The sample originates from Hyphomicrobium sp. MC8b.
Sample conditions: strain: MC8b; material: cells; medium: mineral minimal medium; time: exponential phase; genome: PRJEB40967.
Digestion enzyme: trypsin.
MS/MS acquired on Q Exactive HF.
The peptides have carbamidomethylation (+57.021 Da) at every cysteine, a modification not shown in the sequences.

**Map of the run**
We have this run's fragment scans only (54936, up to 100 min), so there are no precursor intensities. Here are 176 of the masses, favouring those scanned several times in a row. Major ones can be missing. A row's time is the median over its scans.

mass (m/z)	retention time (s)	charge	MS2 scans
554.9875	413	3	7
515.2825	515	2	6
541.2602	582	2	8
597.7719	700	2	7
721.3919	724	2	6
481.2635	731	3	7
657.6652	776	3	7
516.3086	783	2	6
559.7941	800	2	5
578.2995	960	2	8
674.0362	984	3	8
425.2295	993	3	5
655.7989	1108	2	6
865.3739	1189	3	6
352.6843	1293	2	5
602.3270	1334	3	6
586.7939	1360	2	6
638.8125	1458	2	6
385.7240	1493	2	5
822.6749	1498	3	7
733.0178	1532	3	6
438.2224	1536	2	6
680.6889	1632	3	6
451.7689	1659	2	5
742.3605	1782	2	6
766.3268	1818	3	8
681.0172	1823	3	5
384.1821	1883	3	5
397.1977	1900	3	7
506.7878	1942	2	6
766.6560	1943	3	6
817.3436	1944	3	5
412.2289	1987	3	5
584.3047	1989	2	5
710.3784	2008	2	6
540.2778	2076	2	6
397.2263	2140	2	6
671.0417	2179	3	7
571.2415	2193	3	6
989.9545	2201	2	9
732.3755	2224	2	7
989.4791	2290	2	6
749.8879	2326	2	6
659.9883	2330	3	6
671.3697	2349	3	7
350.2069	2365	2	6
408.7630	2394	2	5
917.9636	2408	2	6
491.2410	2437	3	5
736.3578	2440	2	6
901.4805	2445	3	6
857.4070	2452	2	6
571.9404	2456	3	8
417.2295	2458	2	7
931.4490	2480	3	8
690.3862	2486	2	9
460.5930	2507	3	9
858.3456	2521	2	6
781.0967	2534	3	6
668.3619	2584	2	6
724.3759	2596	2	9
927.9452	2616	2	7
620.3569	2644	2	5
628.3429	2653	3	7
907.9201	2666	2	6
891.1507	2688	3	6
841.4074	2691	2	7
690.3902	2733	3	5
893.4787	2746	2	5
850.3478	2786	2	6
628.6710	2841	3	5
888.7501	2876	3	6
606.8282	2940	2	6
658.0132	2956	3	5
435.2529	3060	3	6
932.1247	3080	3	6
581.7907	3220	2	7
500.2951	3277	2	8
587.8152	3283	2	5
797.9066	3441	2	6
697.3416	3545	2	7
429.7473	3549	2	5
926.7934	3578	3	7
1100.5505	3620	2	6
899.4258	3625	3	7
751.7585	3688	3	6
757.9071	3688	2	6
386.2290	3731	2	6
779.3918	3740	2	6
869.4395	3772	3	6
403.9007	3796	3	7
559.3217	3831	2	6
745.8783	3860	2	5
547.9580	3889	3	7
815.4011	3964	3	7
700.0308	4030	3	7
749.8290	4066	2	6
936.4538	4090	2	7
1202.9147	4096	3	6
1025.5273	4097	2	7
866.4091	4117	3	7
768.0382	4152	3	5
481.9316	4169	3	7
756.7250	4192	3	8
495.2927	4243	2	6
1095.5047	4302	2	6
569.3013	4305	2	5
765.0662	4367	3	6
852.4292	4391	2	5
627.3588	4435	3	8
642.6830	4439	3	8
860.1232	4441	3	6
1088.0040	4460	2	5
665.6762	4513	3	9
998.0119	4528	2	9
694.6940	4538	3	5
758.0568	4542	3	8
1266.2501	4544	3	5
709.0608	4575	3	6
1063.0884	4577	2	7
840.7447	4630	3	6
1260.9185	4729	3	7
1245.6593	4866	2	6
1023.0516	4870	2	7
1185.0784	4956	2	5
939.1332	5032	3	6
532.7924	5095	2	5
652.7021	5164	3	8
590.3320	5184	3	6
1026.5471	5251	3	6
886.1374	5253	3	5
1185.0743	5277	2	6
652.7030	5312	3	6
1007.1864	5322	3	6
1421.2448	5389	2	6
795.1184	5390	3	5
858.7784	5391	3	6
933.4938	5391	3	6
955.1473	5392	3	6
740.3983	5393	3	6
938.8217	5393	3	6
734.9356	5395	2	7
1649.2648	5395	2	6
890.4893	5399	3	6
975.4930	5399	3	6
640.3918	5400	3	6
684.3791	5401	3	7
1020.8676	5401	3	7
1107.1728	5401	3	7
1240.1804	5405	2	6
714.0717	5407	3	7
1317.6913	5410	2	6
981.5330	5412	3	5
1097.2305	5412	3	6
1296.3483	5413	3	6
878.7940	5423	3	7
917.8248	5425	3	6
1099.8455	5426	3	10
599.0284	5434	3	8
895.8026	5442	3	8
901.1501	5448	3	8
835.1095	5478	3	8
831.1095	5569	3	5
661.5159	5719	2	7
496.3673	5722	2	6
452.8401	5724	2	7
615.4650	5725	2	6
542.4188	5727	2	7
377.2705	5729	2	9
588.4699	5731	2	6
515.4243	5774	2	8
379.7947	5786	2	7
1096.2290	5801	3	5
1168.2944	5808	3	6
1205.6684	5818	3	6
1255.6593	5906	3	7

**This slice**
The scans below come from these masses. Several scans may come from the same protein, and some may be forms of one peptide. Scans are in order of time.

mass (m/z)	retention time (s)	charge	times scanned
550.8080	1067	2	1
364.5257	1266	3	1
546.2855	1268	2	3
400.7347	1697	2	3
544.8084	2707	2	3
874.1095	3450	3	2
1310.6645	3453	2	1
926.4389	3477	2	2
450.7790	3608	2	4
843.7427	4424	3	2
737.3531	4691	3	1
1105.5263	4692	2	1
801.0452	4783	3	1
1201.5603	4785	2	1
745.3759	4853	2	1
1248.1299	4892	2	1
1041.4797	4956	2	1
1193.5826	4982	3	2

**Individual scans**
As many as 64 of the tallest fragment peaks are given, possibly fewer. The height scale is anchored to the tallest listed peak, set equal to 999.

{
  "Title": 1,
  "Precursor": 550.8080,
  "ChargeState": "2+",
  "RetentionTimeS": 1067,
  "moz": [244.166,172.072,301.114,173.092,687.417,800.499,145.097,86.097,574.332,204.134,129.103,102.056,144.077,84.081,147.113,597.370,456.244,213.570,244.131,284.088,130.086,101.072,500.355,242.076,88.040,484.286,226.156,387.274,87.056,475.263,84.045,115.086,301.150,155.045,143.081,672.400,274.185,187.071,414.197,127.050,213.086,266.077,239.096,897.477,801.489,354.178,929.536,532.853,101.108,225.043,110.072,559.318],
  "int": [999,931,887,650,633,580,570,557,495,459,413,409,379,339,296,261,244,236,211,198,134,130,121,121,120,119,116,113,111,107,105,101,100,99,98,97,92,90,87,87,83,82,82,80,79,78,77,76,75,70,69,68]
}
Possible sequences: {"NGELIVRN(deam)GK": "firm, 99%"}
Protein: Formylmethanofuran dehydrogenase, subunit A (SAMN04488557_3754, A0A1I7NVB7, Hyphomicrobium facile)
Ions assigned: 147.113 -> y(1) +K | 204.134 -> y(2) +G | 475.263 -> y(4) +RN(deam) | 574.332 -> y(5) +V | 687.417 -> y(6) +I | 800.499 -> y(7) +L | 929.536 -> y(8) +E | 172.072 -> b(2) +NG | 301.114 -> b(3) +E | 414.197 -> b(4) +L | 897.477 -> b(8) | 129.103 -> y(1)-H2O | 130.086 -> y(1)-NH3 | 301.150 -> y(3)-H2O | 155.045 -> b(2)-NH3 | 284.088 -> b(3)-NH3 | 87.056 -> a(1) | 144.077 -> a(2) | 187.071 -> internal GE | 484.286 -> internal IVRN(deam) | 84.045 -> imm E-H2O | 84.081 -> imm K-NH3 | 86.097 -> imm L/I | 101.108 -> imm K | 102.056 -> imm E

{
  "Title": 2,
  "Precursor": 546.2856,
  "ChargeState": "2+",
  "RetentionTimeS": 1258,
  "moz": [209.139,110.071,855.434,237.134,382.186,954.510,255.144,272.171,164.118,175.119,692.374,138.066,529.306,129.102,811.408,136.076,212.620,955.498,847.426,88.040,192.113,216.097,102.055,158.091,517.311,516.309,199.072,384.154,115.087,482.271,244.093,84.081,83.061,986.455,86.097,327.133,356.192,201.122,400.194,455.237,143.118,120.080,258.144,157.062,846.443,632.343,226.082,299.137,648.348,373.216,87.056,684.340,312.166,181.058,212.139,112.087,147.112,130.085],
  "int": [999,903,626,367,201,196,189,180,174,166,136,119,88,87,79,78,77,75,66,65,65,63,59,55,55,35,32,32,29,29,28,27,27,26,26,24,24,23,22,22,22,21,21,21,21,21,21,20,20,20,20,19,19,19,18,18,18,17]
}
Possible sequences: {"HVYYGVTPR": "firm, 99%"}
Protein: Formylmethanofuran dehydrogenase, subunit A (SAMN04488557_3754, A0A1I7NVB7, Hyphomicrobium facile)
Ions assigned: 175.119 -> y(1) +R | 272.171 -> y(2) +P | 373.216 -> y(3) +T | 529.306 -> y(5) +GV | 692.374 -> y(6) +Y | 855.434 -> y(7) +Y | 954.510 -> y(8) +V | 237.134 -> b(2) +HV | 400.194 -> b(3) +Y | 158.091 -> y(1)-NH3 | 255.144 -> y(2)-NH3 | 356.192 -> y(3)-NH3 | 382.186 -> b(3)-H2O | 209.139 -> a(2) | 201.122 -> internal VT | 258.144 -> internal GVT | 299.137 -> internal YY-CO | 327.133 -> internal YY | 384.154 -> internal YYG | 110.071 -> imm H | 112.087 -> imm R-NH3 | 136.076 -> imm Y

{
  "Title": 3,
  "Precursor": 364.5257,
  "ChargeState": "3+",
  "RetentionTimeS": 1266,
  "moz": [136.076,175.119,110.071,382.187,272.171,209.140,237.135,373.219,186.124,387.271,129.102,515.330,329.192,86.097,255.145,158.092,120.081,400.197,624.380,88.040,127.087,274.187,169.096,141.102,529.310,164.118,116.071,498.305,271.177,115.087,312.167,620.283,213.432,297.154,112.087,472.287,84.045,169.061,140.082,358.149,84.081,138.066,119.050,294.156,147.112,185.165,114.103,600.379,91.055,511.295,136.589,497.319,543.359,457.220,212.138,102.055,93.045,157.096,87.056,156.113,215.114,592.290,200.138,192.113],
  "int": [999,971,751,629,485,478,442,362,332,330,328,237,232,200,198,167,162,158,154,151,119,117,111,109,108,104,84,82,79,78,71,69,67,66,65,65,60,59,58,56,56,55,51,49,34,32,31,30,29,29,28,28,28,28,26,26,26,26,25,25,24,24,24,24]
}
The same neutral mass as scan 2, in a different charge state and at about the same time. The peaks in common include scan 2's b(2), b(3), y(1), y(2), y(3) and y(5).
Possible sequences: {"HVYYGVTPR": "firm, 99%"}
Protein: Formylmethanofuran dehydrogenase, subunit A (SAMN04488557_3754, A0A1I7NVB7, Hyphomicrobium facile)
Ions assigned: 175.119 -> y(1) +R | 272.171 -> y(2) +P | 136.589 -> y(2)^2 | 373.219 -> y(3) +T | 472.287 -> y(4) +V | 529.310 -> y(5) +G | 237.135 -> b(2) +HV | 400.197 -> b(3) +Y | 620.283 -> b(5) +YG | 158.092 -> y(1)-NH3 | 255.145 -> y(2)-NH3 | 511.295 -> y(5)-H2O | 382.187 -> b(3)-H2O | 209.140 -> a(2) | 592.290 -> a(5) | 129.102 -> internal GV-CO | 157.096 -> internal GV | 110.071 -> imm H | 112.087 -> imm R-NH3 | 136.076 -> imm Y

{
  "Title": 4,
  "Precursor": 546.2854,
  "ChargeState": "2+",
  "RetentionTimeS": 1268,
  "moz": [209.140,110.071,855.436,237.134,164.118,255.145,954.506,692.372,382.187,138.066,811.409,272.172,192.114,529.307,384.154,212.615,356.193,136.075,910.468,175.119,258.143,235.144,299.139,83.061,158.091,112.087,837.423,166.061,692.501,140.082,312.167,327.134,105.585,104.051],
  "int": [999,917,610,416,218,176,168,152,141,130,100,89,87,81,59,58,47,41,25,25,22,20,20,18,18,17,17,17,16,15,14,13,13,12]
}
Same precursor as scan 2 and at about the same time. Recurring here: that scan's b(2), y(1), y(2), y(5), y(6), y(7) and y(8).
Possible sequences: {"HVYYGVTPR": "firm, 99%"}
Protein: Formylmethanofuran dehydrogenase, subunit A (SAMN04488557_3754, A0A1I7NVB7, Hyphomicrobium facile)
Ions assigned: 175.119 -> y(1) +R | 272.172 -> y(2) +P | 529.307 -> y(5) +GVT | 692.372 -> y(6) +Y | 855.436 -> y(7) +Y | 954.506 -> y(8) +V | 237.134 -> b(2) +HV | 158.091 -> y(1)-NH3 | 255.145 -> y(2)-NH3 | 356.193 -> y(3)-NH3 | 837.423 -> y(7)-H2O | 382.187 -> b(3)-H2O | 209.140 -> a(2) | 258.143 -> internal GVT | 299.139 -> internal YY-CO | 327.134 -> internal YY | 384.154 -> internal YYG | 110.071 -> imm H | 112.087 -> imm R-NH3 | 136.075 -> imm Y

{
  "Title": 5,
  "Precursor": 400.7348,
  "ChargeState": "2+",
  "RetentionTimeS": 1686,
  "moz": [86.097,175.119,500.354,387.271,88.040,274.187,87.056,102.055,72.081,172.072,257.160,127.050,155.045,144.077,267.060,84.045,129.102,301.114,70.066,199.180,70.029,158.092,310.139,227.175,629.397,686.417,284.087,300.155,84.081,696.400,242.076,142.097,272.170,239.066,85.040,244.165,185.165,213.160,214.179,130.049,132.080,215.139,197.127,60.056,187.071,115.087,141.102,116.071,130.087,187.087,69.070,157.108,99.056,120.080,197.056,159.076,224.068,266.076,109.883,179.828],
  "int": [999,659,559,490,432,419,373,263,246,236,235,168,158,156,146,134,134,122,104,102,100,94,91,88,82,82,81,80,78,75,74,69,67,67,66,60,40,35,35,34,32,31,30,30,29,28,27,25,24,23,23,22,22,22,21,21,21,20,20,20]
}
Compared with scan 1, this peptide measures about 300.15 Da lighter. Recurring here: that scan's b(2) and b(3). Shifted by that mass: scan 1's y(4) to 175.119 (y(1) here), y(5) to 274.187 (y(2) here), y(6) to 387.271 (y(3) here), y(7) to 500.354 (y(4) here), y(8) to 629.397 (y(5) here).
Possible sequences: {"NGELIVR": "good, 95%"}
Protein: Formylmethanofuran dehydrogenase, subunit A (SAMN04488557_3754, A0A1I7NVB7, Hyphomicrobium facile)
Ions assigned: 175.119 -> y(1) +R | 274.187 -> y(2) +V | 387.271 -> y(3) +I | 500.354 -> y(4) +L | 629.397 -> y(5) +E | 686.417 -> y(6) +G | 172.072 -> b(2) +NG | 301.114 -> b(3) +E | 157.108 -> y(1)-H2O | 158.092 -> y(1)-NH3 | 257.160 -> y(2)-NH3 | 155.045 -> b(2)-NH3 | 284.087 -> b(3)-NH3 | 87.056 -> a(1) | 144.077 -> a(2) | 159.076 -> internal GE-CO | 185.165 -> internal IV-CO | 187.071 -> internal GE | 199.180 -> internal LI-CO | 213.160 -> internal IV | 227.175 -> internal LI | 300.155 -> internal GEL | 72.081 -> imm V | 84.045 -> imm E-H2O | 86.097 -> imm L/I | 102.055 -> imm E

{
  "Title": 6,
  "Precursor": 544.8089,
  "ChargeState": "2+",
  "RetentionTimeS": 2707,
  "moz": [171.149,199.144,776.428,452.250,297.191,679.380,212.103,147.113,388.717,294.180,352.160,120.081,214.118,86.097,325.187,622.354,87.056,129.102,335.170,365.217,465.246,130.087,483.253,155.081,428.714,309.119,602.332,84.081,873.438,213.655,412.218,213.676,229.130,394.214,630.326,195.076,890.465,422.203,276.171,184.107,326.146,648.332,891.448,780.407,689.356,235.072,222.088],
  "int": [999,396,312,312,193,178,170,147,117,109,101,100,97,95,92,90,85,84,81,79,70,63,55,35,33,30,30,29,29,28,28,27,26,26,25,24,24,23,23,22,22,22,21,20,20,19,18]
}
Possible sequences: {"VVNPGGISAFK": "firm, 99%"}
Protein: Formylmethanofuran dehydrogenase, subunit A (SAMN04488557_3754, A0A1I7NVB7, Hyphomicrobium facile)
Ions assigned: 147.113 -> y(1) +K | 294.180 -> y(2) +F | 365.217 -> y(3) +A | 452.250 -> y(4) +S | 622.354 -> y(6) +GI | 679.380 -> y(7) +G | 776.428 -> y(8) +P | 388.717 -> y(8)^2 | 890.465 -> y(9) +N | 199.144 -> b(2) +VV | 129.102 -> y(1)-H2O | 130.087 -> y(1)-NH3 | 276.171 -> y(2)-H2O | 873.438 -> y(9)-NH3 | 171.149 -> a(2) | 155.081 -> internal PG | 184.107 -> internal NP-CO | 212.103 -> internal NP | 214.118 -> internal VN | 325.187 -> internal PGGI | 326.146 -> internal NPGG | 412.218 -> internal PGGIS | 483.253 -> internal PGGISA | 84.081 -> imm K-NH3 | 86.097 -> imm L/I | 87.056 -> imm N | 120.081 -> imm F

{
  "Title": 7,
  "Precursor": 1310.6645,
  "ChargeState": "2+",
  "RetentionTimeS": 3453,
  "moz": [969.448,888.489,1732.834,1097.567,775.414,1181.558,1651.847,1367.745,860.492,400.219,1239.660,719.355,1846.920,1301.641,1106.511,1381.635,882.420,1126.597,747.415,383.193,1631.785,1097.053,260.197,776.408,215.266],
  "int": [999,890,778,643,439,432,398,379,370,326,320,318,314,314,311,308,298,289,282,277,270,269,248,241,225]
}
Possible sequences: {"GAEGLPIHLTHIQFHSYGTEGDLK": "firm, 99%"}
Protein: Formylmethanofuran dehydrogenase, subunit A (SAMN04488557_3754, A0A1I7NVB7, Hyphomicrobium facile)
Ions assigned: 260.197 -> y(2) +LK | 719.355 -> y(7) | 882.420 -> y(8) +Y | 969.448 -> y(9) +S | 1106.511 -> y(10) +H | 1381.635 -> y(12) +QF | 1631.785 -> y(14) +HI | 1732.834 -> y(15) +T | 1097.053 -> y(19)^2 | 775.414 -> b(8) | 888.489 -> b(9) +L | 1126.597 -> b(11) +TH | 1367.745 -> b(13) +IQ | 1651.847 -> b(15) +FH | 747.415 -> a(8) | 860.492 -> a(9) | 1301.641 -> prec-H2O^2

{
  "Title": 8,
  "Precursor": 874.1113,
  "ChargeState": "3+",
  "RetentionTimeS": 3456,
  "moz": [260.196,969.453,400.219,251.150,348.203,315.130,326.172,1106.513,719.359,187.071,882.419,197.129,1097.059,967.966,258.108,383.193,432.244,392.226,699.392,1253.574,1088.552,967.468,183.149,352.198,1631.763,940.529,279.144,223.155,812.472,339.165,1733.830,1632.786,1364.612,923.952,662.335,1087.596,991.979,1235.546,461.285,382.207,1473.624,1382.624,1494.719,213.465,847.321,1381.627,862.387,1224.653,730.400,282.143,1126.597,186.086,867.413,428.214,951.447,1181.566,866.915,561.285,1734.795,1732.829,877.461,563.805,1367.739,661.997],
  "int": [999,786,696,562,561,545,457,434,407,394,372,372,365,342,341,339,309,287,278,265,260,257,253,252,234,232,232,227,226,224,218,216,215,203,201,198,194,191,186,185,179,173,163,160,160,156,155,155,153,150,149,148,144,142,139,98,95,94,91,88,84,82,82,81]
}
The same neutral mass as scan 7, at another charge and at about the same time. Shared peaks include scan 7's y(7), y(8), y(9), y(10), y(12), y(14), y(15) and y(19)^2.
Possible sequences: {"GAEGLPIHLTHIQFHSYGTEGDLK": "firm, 98%"}
Protein: Formylmethanofuran dehydrogenase, subunit A (SAMN04488557_3754, A0A1I7NVB7, Hyphomicrobium facile)
Ions assigned: 260.196 -> y(2) +LK | 432.244 -> y(4) +GD | 561.285 -> y(5) +E | 662.335 -> y(6) +T | 719.359 -> y(7) +G | 882.419 -> y(8) +Y | 969.453 -> y(9) +S | 1106.513 -> y(10) +H | 1253.574 -> y(11) +F | 1381.627 -> y(12) +Q | 1494.719 -> y(13) +I | 1631.763 -> y(14) +H | 1732.829 -> y(15) +T | 866.915 -> y(15)^2 | 991.979 -> y(17)^2 +HL | 1097.059 -> y(19)^2 +PI | 258.108 -> b(3) +GAE | 315.130 -> b(4) +G | 428.214 -> b(5) +L | 1126.597 -> b(11) | 563.805 -> b(11)^2 | 1367.739 -> b(13) +IQ | 951.447 -> y(9)-H2O | 1364.612 -> y(12)-NH3 | 1088.552 -> y(19)-NH3^2 | 400.219 -> a(5) | 187.071 -> internal EG | 223.155 -> internal IH-CO | 251.150 -> internal IH | 348.203 -> internal PIH | 352.198 -> internal HLT | 461.285 -> internal LPIH | 699.392 -> internal PIHLTH | 867.413 -> y(15)^2+i | 1382.624 -> y(12)+i

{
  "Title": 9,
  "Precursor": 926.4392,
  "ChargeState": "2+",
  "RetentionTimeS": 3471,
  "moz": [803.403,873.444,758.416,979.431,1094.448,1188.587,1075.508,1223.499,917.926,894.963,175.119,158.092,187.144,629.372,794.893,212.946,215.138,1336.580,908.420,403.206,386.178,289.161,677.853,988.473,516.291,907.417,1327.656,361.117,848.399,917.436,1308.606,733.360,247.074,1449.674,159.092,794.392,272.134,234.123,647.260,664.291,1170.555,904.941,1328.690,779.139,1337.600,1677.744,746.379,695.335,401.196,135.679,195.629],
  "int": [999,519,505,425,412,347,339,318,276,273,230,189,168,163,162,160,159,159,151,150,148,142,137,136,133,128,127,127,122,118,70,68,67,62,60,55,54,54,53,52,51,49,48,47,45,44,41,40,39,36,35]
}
Possible sequences: not identified

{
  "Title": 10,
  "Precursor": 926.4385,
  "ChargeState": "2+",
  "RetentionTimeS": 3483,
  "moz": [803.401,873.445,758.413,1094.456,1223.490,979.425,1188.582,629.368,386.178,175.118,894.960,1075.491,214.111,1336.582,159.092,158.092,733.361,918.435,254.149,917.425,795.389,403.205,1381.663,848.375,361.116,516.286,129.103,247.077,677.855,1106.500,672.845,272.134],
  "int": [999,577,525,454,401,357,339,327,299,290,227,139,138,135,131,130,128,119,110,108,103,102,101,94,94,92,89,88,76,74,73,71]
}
Possible sequences: unidentified

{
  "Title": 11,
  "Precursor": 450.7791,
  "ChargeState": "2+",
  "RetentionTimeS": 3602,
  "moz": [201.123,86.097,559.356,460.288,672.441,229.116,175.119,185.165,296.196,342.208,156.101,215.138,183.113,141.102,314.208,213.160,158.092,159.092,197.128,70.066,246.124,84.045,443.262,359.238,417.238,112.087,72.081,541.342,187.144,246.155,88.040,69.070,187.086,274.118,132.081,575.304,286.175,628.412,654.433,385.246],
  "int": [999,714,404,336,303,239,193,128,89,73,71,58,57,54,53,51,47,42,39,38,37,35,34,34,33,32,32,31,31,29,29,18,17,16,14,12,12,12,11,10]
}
Possible sequences: {"DIIVTLAR": "firm, 99%"}
Protein: Formylmethanofuran dehydrogenase, subunit A (SAMN04488557_3754, A0A1I7NVB7, Hyphomicrobium facile)
Ions assigned: 175.119 -> y(1) +R | 246.155 -> y(2) +A | 359.238 -> y(3) +L | 460.288 -> y(4) +T | 559.356 -> y(5) +V | 672.441 -> y(6) +I | 229.116 -> b(2) +DI | 342.208 -> b(3) +I | 158.092 -> y(1)-NH3 | 443.262 -> y(4)-NH3 | 541.342 -> y(5)-H2O | 654.433 -> y(6)-H2O | 88.040 -> a(1) | 201.123 -> a(2) | 314.208 -> a(3) | 185.165 -> internal IV-CO | 187.144 -> internal TL-CO | 197.128 -> internal TL-H2O | 213.160 -> internal IV | 215.138 -> internal TL | 286.175 -> internal TLA | 385.246 -> internal VTLA | 72.081 -> imm V | 86.097 -> imm L/I | 112.087 -> imm R-NH3

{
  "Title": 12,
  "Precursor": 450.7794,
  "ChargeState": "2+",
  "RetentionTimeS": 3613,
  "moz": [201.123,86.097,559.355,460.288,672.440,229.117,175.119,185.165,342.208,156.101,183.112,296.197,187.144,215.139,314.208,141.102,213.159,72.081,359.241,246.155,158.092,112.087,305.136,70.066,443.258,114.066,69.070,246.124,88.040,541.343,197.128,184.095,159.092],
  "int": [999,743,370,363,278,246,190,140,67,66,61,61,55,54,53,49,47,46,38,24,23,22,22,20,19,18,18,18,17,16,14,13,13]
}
Same precursor as scan 11 and at about the same time. Recurring here: that scan's b(2), b(3), y(1), y(2), y(3), y(4), y(5) and y(6).
Possible sequences: {"DIIVTLAR": "firm, 99%"}
Protein: Formylmethanofuran dehydrogenase, subunit A (SAMN04488557_3754, A0A1I7NVB7, Hyphomicrobium facile)
Ions assigned: 175.119 -> y(1) +R | 246.155 -> y(2) +A | 359.241 -> y(3) +L | 460.288 -> y(4) +T | 559.355 -> y(5) +V | 672.440 -> y(6) +I | 229.117 -> b(2) +DI | 342.208 -> b(3) +I | 158.092 -> y(1)-NH3 | 443.258 -> y(4)-NH3 | 541.343 -> y(5)-H2O | 88.040 -> a(1) | 201.123 -> a(2) | 314.208 -> a(3) | 185.165 -> internal IV-CO | 187.144 -> internal TL-CO | 197.128 -> internal TL-H2O | 213.159 -> internal IV | 215.139 -> internal TL | 72.081 -> imm V | 86.097 -> imm L/I | 112.087 -> imm R-NH3

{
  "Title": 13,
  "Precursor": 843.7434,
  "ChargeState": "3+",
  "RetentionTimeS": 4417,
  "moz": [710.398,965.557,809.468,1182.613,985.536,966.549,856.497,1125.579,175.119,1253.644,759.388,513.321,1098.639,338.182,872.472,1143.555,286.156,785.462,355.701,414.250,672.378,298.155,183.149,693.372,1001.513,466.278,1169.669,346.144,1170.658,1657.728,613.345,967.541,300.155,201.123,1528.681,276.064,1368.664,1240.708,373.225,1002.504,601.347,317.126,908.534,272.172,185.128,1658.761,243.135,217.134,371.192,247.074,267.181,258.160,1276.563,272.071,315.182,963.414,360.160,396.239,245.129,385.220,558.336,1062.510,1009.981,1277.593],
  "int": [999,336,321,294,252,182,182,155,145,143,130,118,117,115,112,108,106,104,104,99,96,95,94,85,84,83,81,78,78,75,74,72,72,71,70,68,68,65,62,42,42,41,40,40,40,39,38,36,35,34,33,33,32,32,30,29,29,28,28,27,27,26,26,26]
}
Possible sequences: {"KWVVMDIECDAGCGVVPFKYR": "firm, 99%"}
Protein: Formylmethanofuran dehydrogenase, subunit A (SAMN04488557_3754, A0A1I7NVB7, Hyphomicrobium facile)
Ions assigned: 175.119 -> y(1) +R | 338.182 -> y(2) +Y | 466.278 -> y(3) +K | 613.345 -> y(4) +F | 710.398 -> y(5) +P | 355.701 -> y(5)^2 | 809.468 -> y(6) +V | 908.534 -> y(7) +V | 965.557 -> y(8) +G | 1125.579 -> y(9) +C | 1182.613 -> y(10) +G | 1253.644 -> y(11) +A | 1368.664 -> y(12) +D | 1657.728 -> y(14) +EC | 315.182 -> b(2) +KW | 414.250 -> b(3) +V | 513.321 -> b(4) +V | 759.388 -> b(6) +MD | 872.472 -> b(7) +I | 1001.513 -> b(8) +E | 1276.563 -> b(10) +CD | 693.372 -> y(5)-NH3 | 298.155 -> b(2)-NH3 | 396.239 -> b(3)-H2O | 371.192 -> b(6)-H2O^2 | 217.134 -> internal PF-CO | 243.135 -> internal IE | 245.129 -> internal PF | 247.074 -> internal MD | 258.160 -> internal WV-CO | 276.064 -> internal CD | 286.156 -> internal WV | 317.126 -> internal CGV | 346.144 -> internal VMD | 360.160 -> internal MDI | 373.225 -> internal PFK

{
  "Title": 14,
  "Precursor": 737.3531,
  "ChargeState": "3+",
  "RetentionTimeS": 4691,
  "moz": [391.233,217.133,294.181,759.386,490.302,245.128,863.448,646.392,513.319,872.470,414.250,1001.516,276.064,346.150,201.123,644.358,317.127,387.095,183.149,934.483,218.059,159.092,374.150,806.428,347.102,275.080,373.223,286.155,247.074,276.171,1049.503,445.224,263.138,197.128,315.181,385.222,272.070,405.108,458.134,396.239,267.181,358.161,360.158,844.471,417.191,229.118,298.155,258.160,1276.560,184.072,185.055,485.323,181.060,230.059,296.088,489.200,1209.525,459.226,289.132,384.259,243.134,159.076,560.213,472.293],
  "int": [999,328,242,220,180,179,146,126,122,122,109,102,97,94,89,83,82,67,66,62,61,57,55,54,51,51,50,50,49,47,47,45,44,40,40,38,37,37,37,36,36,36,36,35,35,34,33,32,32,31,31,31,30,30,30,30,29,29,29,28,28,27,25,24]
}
Against scan 13, this peptide measures about 319.17 Da lighter. Recurring here: scan 13's b(2), b(3), b(4), b(6), b(7), b(8) and b(10). Shifted by that mass: scan 13's y(4) to 294.181 (y(2) here), y(5) to 391.233 (y(3) here), y(6) to 490.302 (y(4) here), y(8) to 646.392 (y(6) here), y(10) to 863.448 (y(8) here).
Possible sequences: {"KWVVMDIECDAGCGVVPFK": "firm, 99%"}
Protein: Formylmethanofuran dehydrogenase, subunit A (SAMN04488557_3754, A0A1I7NVB7, Hyphomicrobium facile)
Ions assigned: 294.181 -> y(2) +FK | 391.233 -> y(3) +P | 490.302 -> y(4) +V | 646.392 -> y(6) +GV | 806.428 -> y(7) +C | 863.448 -> y(8) +G | 934.483 -> y(9) +A | 1049.503 -> y(10) +D | 315.181 -> b(2) +KW | 414.250 -> b(3) +V | 513.319 -> b(4) +V | 644.358 -> b(5) +M | 759.386 -> b(6) +D | 872.470 -> b(7) +I | 1001.516 -> b(8) +E | 1276.560 -> b(10) +CD | 276.171 -> y(2)-H2O | 373.223 -> y(3)-H2O | 472.293 -> y(4)-H2O | 298.155 -> b(2)-NH3 | 396.239 -> b(3)-H2O | 485.323 -> a(4) | 844.471 -> a(7) | 197.128 -> internal VP | 201.123 -> internal DI-CO | 217.133 -> internal PF-CO | 218.059 -> internal GC | 229.118 -> internal DI | 243.134 -> internal IE | 245.128 -> internal PF | 247.074 -> internal MD | 258.160 -> internal WV-CO | 275.080 -> internal GCG | 276.064 -> internal CD | 286.155 -> internal WV | 317.127 -> internal CGV | 347.102 -> internal CDA | 358.161 -> internal DIE | 360.158 -> internal MDI | 374.150 -> internal GCGV | 385.222 -> internal WVV | 387.095 -> internal ECD-H2O | 405.108 -> internal ECD | 459.226 -> internal VMDI | 489.200 -> internal MDIE | 159.092 -> imm W

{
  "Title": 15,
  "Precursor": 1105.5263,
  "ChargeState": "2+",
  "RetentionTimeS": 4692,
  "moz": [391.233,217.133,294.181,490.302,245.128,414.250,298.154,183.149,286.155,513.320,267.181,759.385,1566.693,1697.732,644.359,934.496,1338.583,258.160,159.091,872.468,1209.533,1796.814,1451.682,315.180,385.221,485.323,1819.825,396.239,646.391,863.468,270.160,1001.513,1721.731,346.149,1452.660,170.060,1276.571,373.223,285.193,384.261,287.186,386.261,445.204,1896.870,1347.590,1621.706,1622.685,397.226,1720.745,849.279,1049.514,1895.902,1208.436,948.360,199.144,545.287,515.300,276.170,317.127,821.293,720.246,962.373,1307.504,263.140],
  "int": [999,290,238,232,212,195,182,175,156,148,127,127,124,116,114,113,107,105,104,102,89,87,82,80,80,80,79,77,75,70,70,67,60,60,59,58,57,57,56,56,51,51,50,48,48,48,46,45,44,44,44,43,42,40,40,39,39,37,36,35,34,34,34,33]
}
The same neutral mass as scan 14, at another charge and at about the same time. Recurring here: scan 14's b(8), b(10), y(2), y(3), y(4), y(6), y(9) and y(10).
Possible sequences: {"KWVVMDIECDAGCGVVPFK": "firm, 99%"}
Protein: Formylmethanofuran dehydrogenase, subunit A (SAMN04488557_3754, A0A1I7NVB7, Hyphomicrobium facile)
Ions assigned: 294.181 -> y(2) +FK | 391.233 -> y(3) +P | 490.302 -> y(4) +V | 646.391 -> y(6) +GV | 934.496 -> y(9) +AGC | 1049.514 -> y(10) +D | 1209.533 -> y(11) +C | 1338.583 -> y(12) +E | 1451.682 -> y(13) +I | 1566.693 -> y(14) +D | 1697.732 -> y(15) +M | 1796.814 -> y(16) +V | 315.180 -> b(2) +KW | 414.250 -> b(3) +V | 513.320 -> b(4) +V | 644.359 -> b(5) +M | 759.385 -> b(6) +D | 872.468 -> b(7) +I | 1001.513 -> b(8) +E | 1276.571 -> b(10) +CD | 1347.590 -> b(11) +A | 1621.706 -> b(14) +GCG | 1720.745 -> b(15) +V | 1819.825 -> b(16) +V | 276.170 -> y(2)-H2O | 373.223 -> y(3)-H2O | 298.154 -> b(2)-NH3 | 396.239 -> b(3)-H2O | 397.226 -> b(3)-NH3 | 287.186 -> a(2) | 386.261 -> a(3) | 485.323 -> a(4) | 199.144 -> internal VV | 217.133 -> internal PF-CO | 245.128 -> internal PF | 258.160 -> internal WV-CO | 286.155 -> internal WV | 317.127 -> internal CGV | 385.221 -> internal WVV | 159.091 -> imm W

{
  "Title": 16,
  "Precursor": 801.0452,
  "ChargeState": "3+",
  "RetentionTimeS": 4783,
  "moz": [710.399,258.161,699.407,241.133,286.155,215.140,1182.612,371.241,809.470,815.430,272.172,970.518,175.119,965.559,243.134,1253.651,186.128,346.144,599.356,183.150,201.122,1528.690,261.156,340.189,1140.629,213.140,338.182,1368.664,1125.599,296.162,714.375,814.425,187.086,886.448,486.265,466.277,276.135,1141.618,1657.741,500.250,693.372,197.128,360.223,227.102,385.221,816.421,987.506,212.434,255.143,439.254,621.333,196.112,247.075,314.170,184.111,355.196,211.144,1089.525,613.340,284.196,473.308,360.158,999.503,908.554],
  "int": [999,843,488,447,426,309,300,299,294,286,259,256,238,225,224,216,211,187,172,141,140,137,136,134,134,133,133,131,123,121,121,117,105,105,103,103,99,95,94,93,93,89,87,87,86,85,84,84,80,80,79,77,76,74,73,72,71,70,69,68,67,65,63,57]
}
Compared with scan 13, this peptide measures about 128.09 Da lighter. Recurring here: that scan's y(5), y(6), y(8), y(9), y(10), y(11), y(12) and y(14). Shifted by that mass: that scan's b(3) to 286.155 (b(2) here), b(4) to 385.221 (b(3) here).
Possible sequences: {"WVVMDIECDAGCGVVPFKYR": "firm, 99%"}
Protein: Formylmethanofuran dehydrogenase, subunit A (SAMN04488557_3754, A0A1I7NVB7, Hyphomicrobium facile)
Ions assigned: 175.119 -> y(1) +R | 338.182 -> y(2) +Y | 466.277 -> y(3) +K | 613.340 -> y(4) +F | 710.399 -> y(5) +P | 809.470 -> y(6) +V | 965.559 -> y(8) +GV | 1125.599 -> y(9) +C | 1182.612 -> y(10) +G | 1253.651 -> y(11) +A | 1368.664 -> y(12) +D | 1528.690 -> y(13) +C | 1657.741 -> y(14) +E | 286.155 -> b(2) +WV | 385.221 -> b(3) +V | 693.372 -> y(5)-NH3 | 258.161 -> a(2) | 197.128 -> internal VP | 247.075 -> internal MD | 346.144 -> internal VMD | 360.158 -> internal MDI
Likely interfering peptide: ELAFGLGVDPEIVNK, 2+, precursor 800.93. Ions: 243.134 -> b(2) | 261.156 -> y(2) | 314.170 -> b(3) | 360.223 -> y(3) | 473.308 -> y(4) | 699.407 -> y(6) | 814.425 -> y(7) | 970.518 -> y(9) | 1140.629 -> y(11)

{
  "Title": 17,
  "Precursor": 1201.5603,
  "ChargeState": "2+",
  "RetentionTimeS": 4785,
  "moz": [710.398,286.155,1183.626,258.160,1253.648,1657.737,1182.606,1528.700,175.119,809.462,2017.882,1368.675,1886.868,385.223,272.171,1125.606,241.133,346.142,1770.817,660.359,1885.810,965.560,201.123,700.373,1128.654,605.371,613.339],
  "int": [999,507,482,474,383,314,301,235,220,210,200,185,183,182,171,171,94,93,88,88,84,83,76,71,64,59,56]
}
Possible sequences: {"WVVMDIECDAGCGVVPFKYR isolated at M+1": "firm, 99%"}
Protein: Formylmethanofuran dehydrogenase, subunit A (SAMN04488557_3754, A0A1I7NVB7, Hyphomicrobium facile)
Ions assigned: 175.119 -> y(1) +R | 613.339 -> y(4) +FKY | 710.398 -> y(5) +P | 809.462 -> y(6) +V | 965.560 -> y(8) +GV | 1125.606 -> y(9) +C | 1182.606 -> y(10) +G | 1253.648 -> y(11) +A | 1368.675 -> y(12) +D | 1528.700 -> y(13) +C | 1657.737 -> y(14) +E | 1770.817 -> y(15) +I | 286.155 -> b(2) +WV | 385.223 -> b(3) +V | 258.160 -> a(2) | 346.142 -> internal VMD

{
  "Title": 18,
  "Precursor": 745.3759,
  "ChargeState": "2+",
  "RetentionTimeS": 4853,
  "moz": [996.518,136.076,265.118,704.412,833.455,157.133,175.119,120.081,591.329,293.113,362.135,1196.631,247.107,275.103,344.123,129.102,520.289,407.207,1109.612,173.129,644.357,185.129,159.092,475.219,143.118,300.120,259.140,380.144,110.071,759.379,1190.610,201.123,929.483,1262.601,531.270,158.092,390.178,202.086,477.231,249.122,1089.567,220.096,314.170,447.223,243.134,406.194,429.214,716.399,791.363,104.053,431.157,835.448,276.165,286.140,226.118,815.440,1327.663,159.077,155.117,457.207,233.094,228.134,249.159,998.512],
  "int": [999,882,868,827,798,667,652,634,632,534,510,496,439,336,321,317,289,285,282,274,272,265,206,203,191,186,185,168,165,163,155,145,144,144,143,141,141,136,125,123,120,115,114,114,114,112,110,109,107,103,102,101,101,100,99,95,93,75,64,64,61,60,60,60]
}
Possible sequences: {"EYSLYEIAIMTR isolated at M+1": "firm, 99%"}
Protein: Formylmethanofuran dehydrogenase, subunit A (SAMN04488557_3754, A0A1I7NVB7, Hyphomicrobium facile)
Ions assigned: 175.119 -> y(1) +R | 276.165 -> y(2) +T | 407.207 -> y(3) +M | 520.289 -> y(4) +I | 591.329 -> y(5) +A | 704.412 -> y(6) +I | 833.455 -> y(7) +E | 996.518 -> y(8) +Y | 1109.612 -> y(9) +L | 1196.631 -> y(10) +S | 293.113 -> b(2) +EY | 380.144 -> b(3) +S | 158.092 -> y(1)-NH3 | 259.140 -> y(2)-NH3 | 390.178 -> y(3)-NH3 | 815.440 -> y(7)-H2O | 275.103 -> b(2)-H2O | 362.135 -> b(3)-H2O | 475.219 -> b(4)-H2O | 265.118 -> a(2) | 157.133 -> internal IA-CO | 173.129 -> internal SL-CO | 185.129 -> internal IA | 201.123 -> internal SL | 233.094 -> internal MT | 243.134 -> internal EI | 314.170 -> internal EIA | 406.194 -> internal LYE | 477.231 -> internal YEIA | 104.053 -> imm M | 136.076 -> imm Y

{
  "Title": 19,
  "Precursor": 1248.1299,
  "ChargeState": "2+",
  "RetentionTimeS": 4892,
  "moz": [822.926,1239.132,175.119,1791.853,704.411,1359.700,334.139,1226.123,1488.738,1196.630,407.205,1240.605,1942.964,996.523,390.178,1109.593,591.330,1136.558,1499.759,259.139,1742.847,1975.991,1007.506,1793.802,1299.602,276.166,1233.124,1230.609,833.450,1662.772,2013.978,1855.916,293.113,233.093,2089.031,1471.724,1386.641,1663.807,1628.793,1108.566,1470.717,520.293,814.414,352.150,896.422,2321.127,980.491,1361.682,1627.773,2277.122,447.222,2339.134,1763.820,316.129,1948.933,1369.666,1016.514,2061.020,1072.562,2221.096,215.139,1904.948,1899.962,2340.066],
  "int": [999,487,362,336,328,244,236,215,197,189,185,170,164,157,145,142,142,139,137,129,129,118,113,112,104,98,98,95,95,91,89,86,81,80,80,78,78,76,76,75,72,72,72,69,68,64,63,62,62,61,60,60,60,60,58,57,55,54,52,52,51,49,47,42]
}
Possible sequences: {"YSTLASLDREYSLYEIAIMTR": "firm, 99%"}
Protein: Formylmethanofuran dehydrogenase, subunit A (SAMN04488557_3754, A0A1I7NVB7, Hyphomicrobium facile)
Ions assigned: 175.119 -> y(1) +R | 276.166 -> y(2) +T | 407.205 -> y(3) +M | 520.293 -> y(4) +I | 591.330 -> y(5) +A | 704.411 -> y(6) +I | 833.450 -> y(7) +E | 996.523 -> y(8) +Y | 1109.593 -> y(9) +L | 1196.630 -> y(10) +S | 1359.700 -> y(11) +Y | 1488.738 -> y(12) +E | 822.926 -> y(13)^2 +R | 980.491 -> y(16)^2 +SLD | 1072.562 -> y(18)^2 +LA | 352.150 -> b(3) +YST | 1007.506 -> b(9) | 1136.558 -> b(10) +E | 1299.602 -> b(11) +Y | 1386.641 -> b(12) +S | 1499.759 -> b(13) +L | 1662.772 -> b(14) +Y | 1791.853 -> b(15) +E | 896.422 -> b(15)^2 | 1904.948 -> b(16) +I | 1975.991 -> b(17) +A | 2089.031 -> b(18) +I | 2321.127 -> b(20) +MT | 259.139 -> y(2)-NH3 | 390.178 -> y(3)-NH3 | 1470.717 -> y(12)-H2O | 1471.724 -> y(12)-NH3 | 814.414 -> y(13)-NH3^2 | 1742.847 -> y(14)-NH3 | 1855.916 -> y(15)-NH3 | 1942.964 -> y(16)-NH3 | 2013.978 -> y(17)-NH3 | 233.093 -> b(2)-H2O | 334.139 -> b(3)-H2O | 447.222 -> b(4)-H2O | 1108.566 -> a(10) | 1239.132 -> prec-H2O^2 | 215.139 -> internal TL | 293.113 -> internal EY

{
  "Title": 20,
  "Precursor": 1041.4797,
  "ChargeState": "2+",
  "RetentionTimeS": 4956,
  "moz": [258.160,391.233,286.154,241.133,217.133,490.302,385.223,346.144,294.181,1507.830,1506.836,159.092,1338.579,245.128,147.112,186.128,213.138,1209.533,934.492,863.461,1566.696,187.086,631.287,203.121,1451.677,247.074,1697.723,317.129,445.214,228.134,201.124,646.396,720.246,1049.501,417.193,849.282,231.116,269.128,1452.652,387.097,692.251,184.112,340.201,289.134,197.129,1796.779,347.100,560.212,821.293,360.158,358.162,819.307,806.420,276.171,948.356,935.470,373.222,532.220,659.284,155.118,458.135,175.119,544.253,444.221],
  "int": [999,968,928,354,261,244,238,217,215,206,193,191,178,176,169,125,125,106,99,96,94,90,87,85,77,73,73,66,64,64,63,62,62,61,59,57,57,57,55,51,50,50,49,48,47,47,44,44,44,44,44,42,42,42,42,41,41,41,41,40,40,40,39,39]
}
Against scan 14, this peptide measures about 128.09 Da lighter. Recurring here: that scan's y(2), y(3), y(4), y(6), y(7), y(9) and y(10). Moved by the same mass: that scan's b(3) to 286.154 (b(2) here), b(4) to 385.223 (b(3) here), b(6) to 631.287 (b(5) here).
Possible sequences: {"WVVMDIECDAGCGVVPFK": "firm, 99%"}
Protein: Formylmethanofuran dehydrogenase, subunit A (SAMN04488557_3754, A0A1I7NVB7, Hyphomicrobium facile)
Ions assigned: 147.112 -> y(1) +K | 294.181 -> y(2) +F | 391.233 -> y(3) +P | 490.302 -> y(4) +V | 646.396 -> y(6) +GV | 806.420 -> y(7) +C | 934.492 -> y(9) +AG | 1049.501 -> y(10) +D | 1209.533 -> y(11) +C | 1338.579 -> y(12) +E | 1451.677 -> y(13) +I | 1566.696 -> y(14) +D | 1697.723 -> y(15) +M | 1796.779 -> y(16) +V | 286.154 -> b(2) +WV | 385.223 -> b(3) +V | 631.287 -> b(5) +MD | 276.171 -> y(2)-H2O | 373.222 -> y(3)-H2O | 258.160 -> a(2) | 197.129 -> internal VP | 203.121 -> internal VM-CO | 217.133 -> internal PF-CO | 231.116 -> internal VM | 245.128 -> internal PF | 247.074 -> internal MD | 317.129 -> internal CGV | 346.144 -> internal VMD | 347.100 -> internal CDA | 358.162 -> internal DIE | 360.158 -> internal MDI | 445.214 -> internal VVMD | 159.092 -> imm W

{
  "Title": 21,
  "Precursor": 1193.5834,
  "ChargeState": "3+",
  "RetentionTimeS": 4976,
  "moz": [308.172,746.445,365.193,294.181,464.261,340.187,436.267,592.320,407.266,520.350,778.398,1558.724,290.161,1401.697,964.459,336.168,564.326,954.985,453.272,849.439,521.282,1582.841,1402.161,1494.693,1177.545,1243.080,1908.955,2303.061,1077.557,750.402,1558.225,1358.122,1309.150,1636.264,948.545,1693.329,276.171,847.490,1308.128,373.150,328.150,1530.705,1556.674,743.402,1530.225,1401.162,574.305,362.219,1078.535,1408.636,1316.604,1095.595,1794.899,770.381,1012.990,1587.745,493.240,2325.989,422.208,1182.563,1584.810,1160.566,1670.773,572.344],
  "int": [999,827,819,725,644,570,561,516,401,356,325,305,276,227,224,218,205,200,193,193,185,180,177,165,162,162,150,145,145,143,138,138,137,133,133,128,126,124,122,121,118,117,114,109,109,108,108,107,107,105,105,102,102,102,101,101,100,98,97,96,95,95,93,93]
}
Possible sequences: {"GHLGVGAWADITVYDDNPDREAMFTTPELLFK": "firm, 98%"}
Protein: Formylmethanofuran dehydrogenase, subunit A (SAMN04488557_3754, A0A1I7NVB7, Hyphomicrobium facile)
Ions assigned: 294.181 -> y(2) +FK | 407.266 -> y(3) +L | 520.350 -> y(4) +L | 746.445 -> y(6) +PE | 847.490 -> y(7) +T | 948.545 -> y(8) +T | 1095.595 -> y(9) +F | 1582.841 -> y(13) | 1794.899 -> y(15) +PD | 1908.955 -> y(16) +N | 954.985 -> y(16)^2 | 1308.128 -> y(22)^2 | 1401.162 -> y(24)^2 +AD | 1558.225 -> y(27)^2 +GAW | 1636.264 -> y(29)^2 +GV | 308.172 -> b(3) +GHL | 365.193 -> b(4) +G | 464.261 -> b(5) +V | 521.282 -> b(6) +G | 592.320 -> b(7) +A | 778.398 -> b(8) +W | 849.439 -> b(9) +A | 964.459 -> b(10) +D | 1077.557 -> b(11) +I | 1670.773 -> b(16) | 1530.225 -> b(28)^2 | 276.171 -> y(2)-H2O | 1243.080 -> y(21)-NH3^2 | 290.161 -> b(3)-H2O | 574.305 -> b(7)-H2O | 1160.566 -> b(12)-H2O | 1358.122 -> b(25)-NH3^2 | 1408.636 -> b(26)-NH3^2 | 436.267 -> a(5) | 564.326 -> a(7) | 750.402 -> a(8) | 328.150 -> internal TPE | 340.187 -> internal PEL | 373.150 -> internal WAD | 453.272 -> internal PELL | 1558.724 -> y(27)^2+i

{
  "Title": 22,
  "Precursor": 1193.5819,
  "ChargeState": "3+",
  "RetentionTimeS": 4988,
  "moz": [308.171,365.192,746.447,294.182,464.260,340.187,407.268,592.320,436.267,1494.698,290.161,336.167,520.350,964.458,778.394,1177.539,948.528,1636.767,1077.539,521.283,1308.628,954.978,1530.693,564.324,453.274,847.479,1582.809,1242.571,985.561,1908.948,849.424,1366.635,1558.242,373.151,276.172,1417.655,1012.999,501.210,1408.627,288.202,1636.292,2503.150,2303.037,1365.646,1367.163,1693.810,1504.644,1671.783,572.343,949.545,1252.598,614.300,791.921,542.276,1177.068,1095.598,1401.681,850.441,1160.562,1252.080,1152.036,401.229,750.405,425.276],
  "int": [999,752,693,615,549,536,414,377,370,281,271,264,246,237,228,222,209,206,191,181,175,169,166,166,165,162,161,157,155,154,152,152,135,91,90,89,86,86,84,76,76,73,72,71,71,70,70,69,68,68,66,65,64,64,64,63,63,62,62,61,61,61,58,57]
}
Same precursor as scan 21 and at about the same time. Recurring here: scan 21's y(7), y(8), y(9), y(13), y(16), y(16)^2, y(27)^2 and y(29)^2.
Possible sequences: {"GHLGVGAWADITVYDDNPDREAMFTTPELLFK": "firm, 98%"}
Protein: Formylmethanofuran dehydrogenase, subunit A (SAMN04488557_3754, A0A1I7NVB7, Hyphomicrobium facile)
Ions assigned: 294.182 -> y(2) +FK | 407.268 -> y(3) +L | 520.350 -> y(4) +L | 746.447 -> y(6) +PE | 847.479 -> y(7) +T | 948.528 -> y(8) +T | 1095.598 -> y(9) +F | 1582.809 -> y(13) | 791.921 -> y(13)^2 | 1908.948 -> y(16) +NPD | 954.978 -> y(16)^2 | 1365.646 -> y(23)^2 | 1558.242 -> y(27)^2 | 1636.292 -> y(29)^2 +GV | 308.171 -> b(3) +GHL | 365.192 -> b(4) +G | 464.260 -> b(5) +V | 521.283 -> b(6) +G | 592.320 -> b(7) +A | 778.394 -> b(8) +W | 849.424 -> b(9) +A | 964.458 -> b(10) +D | 1077.539 -> b(11) +I | 1177.068 -> b(22)^2 | 1242.571 -> b(23)^2 +M | 1366.635 -> b(25)^2 +FT | 276.172 -> y(2)-H2O | 290.161 -> b(3)-H2O | 1160.562 -> b(12)-H2O | 1408.627 -> b(26)-NH3^2 | 436.267 -> a(5) | 564.324 -> a(7) | 750.405 -> a(8) | 340.187 -> internal PEL | 373.151 -> internal WAD | 453.274 -> internal PELL

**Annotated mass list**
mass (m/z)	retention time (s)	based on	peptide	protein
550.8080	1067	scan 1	NGELIVRN(deam)GK	Formylmethanofuran dehydrogenase, subunit A (A0A1I7NVB7)
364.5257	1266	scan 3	HVYYGVTPR	Formylmethanofuran dehydrogenase, subunit A (A0A1I7NVB7)
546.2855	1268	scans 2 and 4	HVYYGVTPR	Formylmethanofuran dehydrogenase, subunit A (A0A1I7NVB7)
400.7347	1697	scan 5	NGELIVR	Formylmethanofuran dehydrogenase, subunit A (A0A1I7NVB7)
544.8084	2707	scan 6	VVNPGGISAFK	Formylmethanofuran dehydrogenase, subunit A (A0A1I7NVB7)
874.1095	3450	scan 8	GAEGLPIHLTHIQFHSYGTEGDLK	Formylmethanofuran dehydrogenase, subunit A (A0A1I7NVB7)
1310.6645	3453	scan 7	GAEGLPIHLTHIQFHSYGTEGDLK	Formylmethanofuran dehydrogenase, subunit A (A0A1I7NVB7)
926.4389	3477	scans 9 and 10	unknown	-
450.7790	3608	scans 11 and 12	DIIVTLAR	Formylmethanofuran dehydrogenase, subunit A (A0A1I7NVB7)
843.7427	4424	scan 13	KWVVMDIECDAGCGVVPFKYR	Formylmethanofuran dehydrogenase, subunit A (A0A1I7NVB7)
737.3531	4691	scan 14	KWVVMDIECDAGCGVVPFK	Formylmethanofuran dehydrogenase, subunit A (A0A1I7NVB7)
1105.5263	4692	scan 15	KWVVMDIECDAGCGVVPFK	Formylmethanofuran dehydrogenase, subunit A (A0A1I7NVB7)
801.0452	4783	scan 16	WVVMDIECDAGCGVVPFKYR	Formylmethanofuran dehydrogenase, subunit A (A0A1I7NVB7)
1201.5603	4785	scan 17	WVVMDIECDAGCGVVPFKYR isolated at M+1	Formylmethanofuran dehydrogenase, subunit A (A0A1I7NVB7)
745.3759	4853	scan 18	EYSLYEIAIMTR isolated at M+1	Formylmethanofuran dehydrogenase, subunit A (A0A1I7NVB7)
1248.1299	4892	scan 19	YSTLASLDREYSLYEIAIMTR	Formylmethanofuran dehydrogenase, subunit A (A0A1I7NVB7)
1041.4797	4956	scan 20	WVVMDIECDAGCGVVPFK	Formylmethanofuran dehydrogenase, subunit A (A0A1I7NVB7)
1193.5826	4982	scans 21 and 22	GHLGVGAWADITVYDDNPDREAMFTTPELLFK	Formylmethanofuran dehydrogenase, subunit A (A0A1I7NVB7)

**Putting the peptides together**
- Scans 1, 2, 3, 4, 5, 6, 7, 8, 11, 12, 13, 14, 15, 16, 17, 18, 19, 20, 21 and 22: 13 peptides of Formylmethanofuran dehydrogenase, subunit A (SAMN04488557_3754, A0A1I7NVB7, Hyphomicrobium facile). These scans cover residues 183-193, 205-221, 254-277, 328-348, 416-436 and 449-490 of its 554 residues.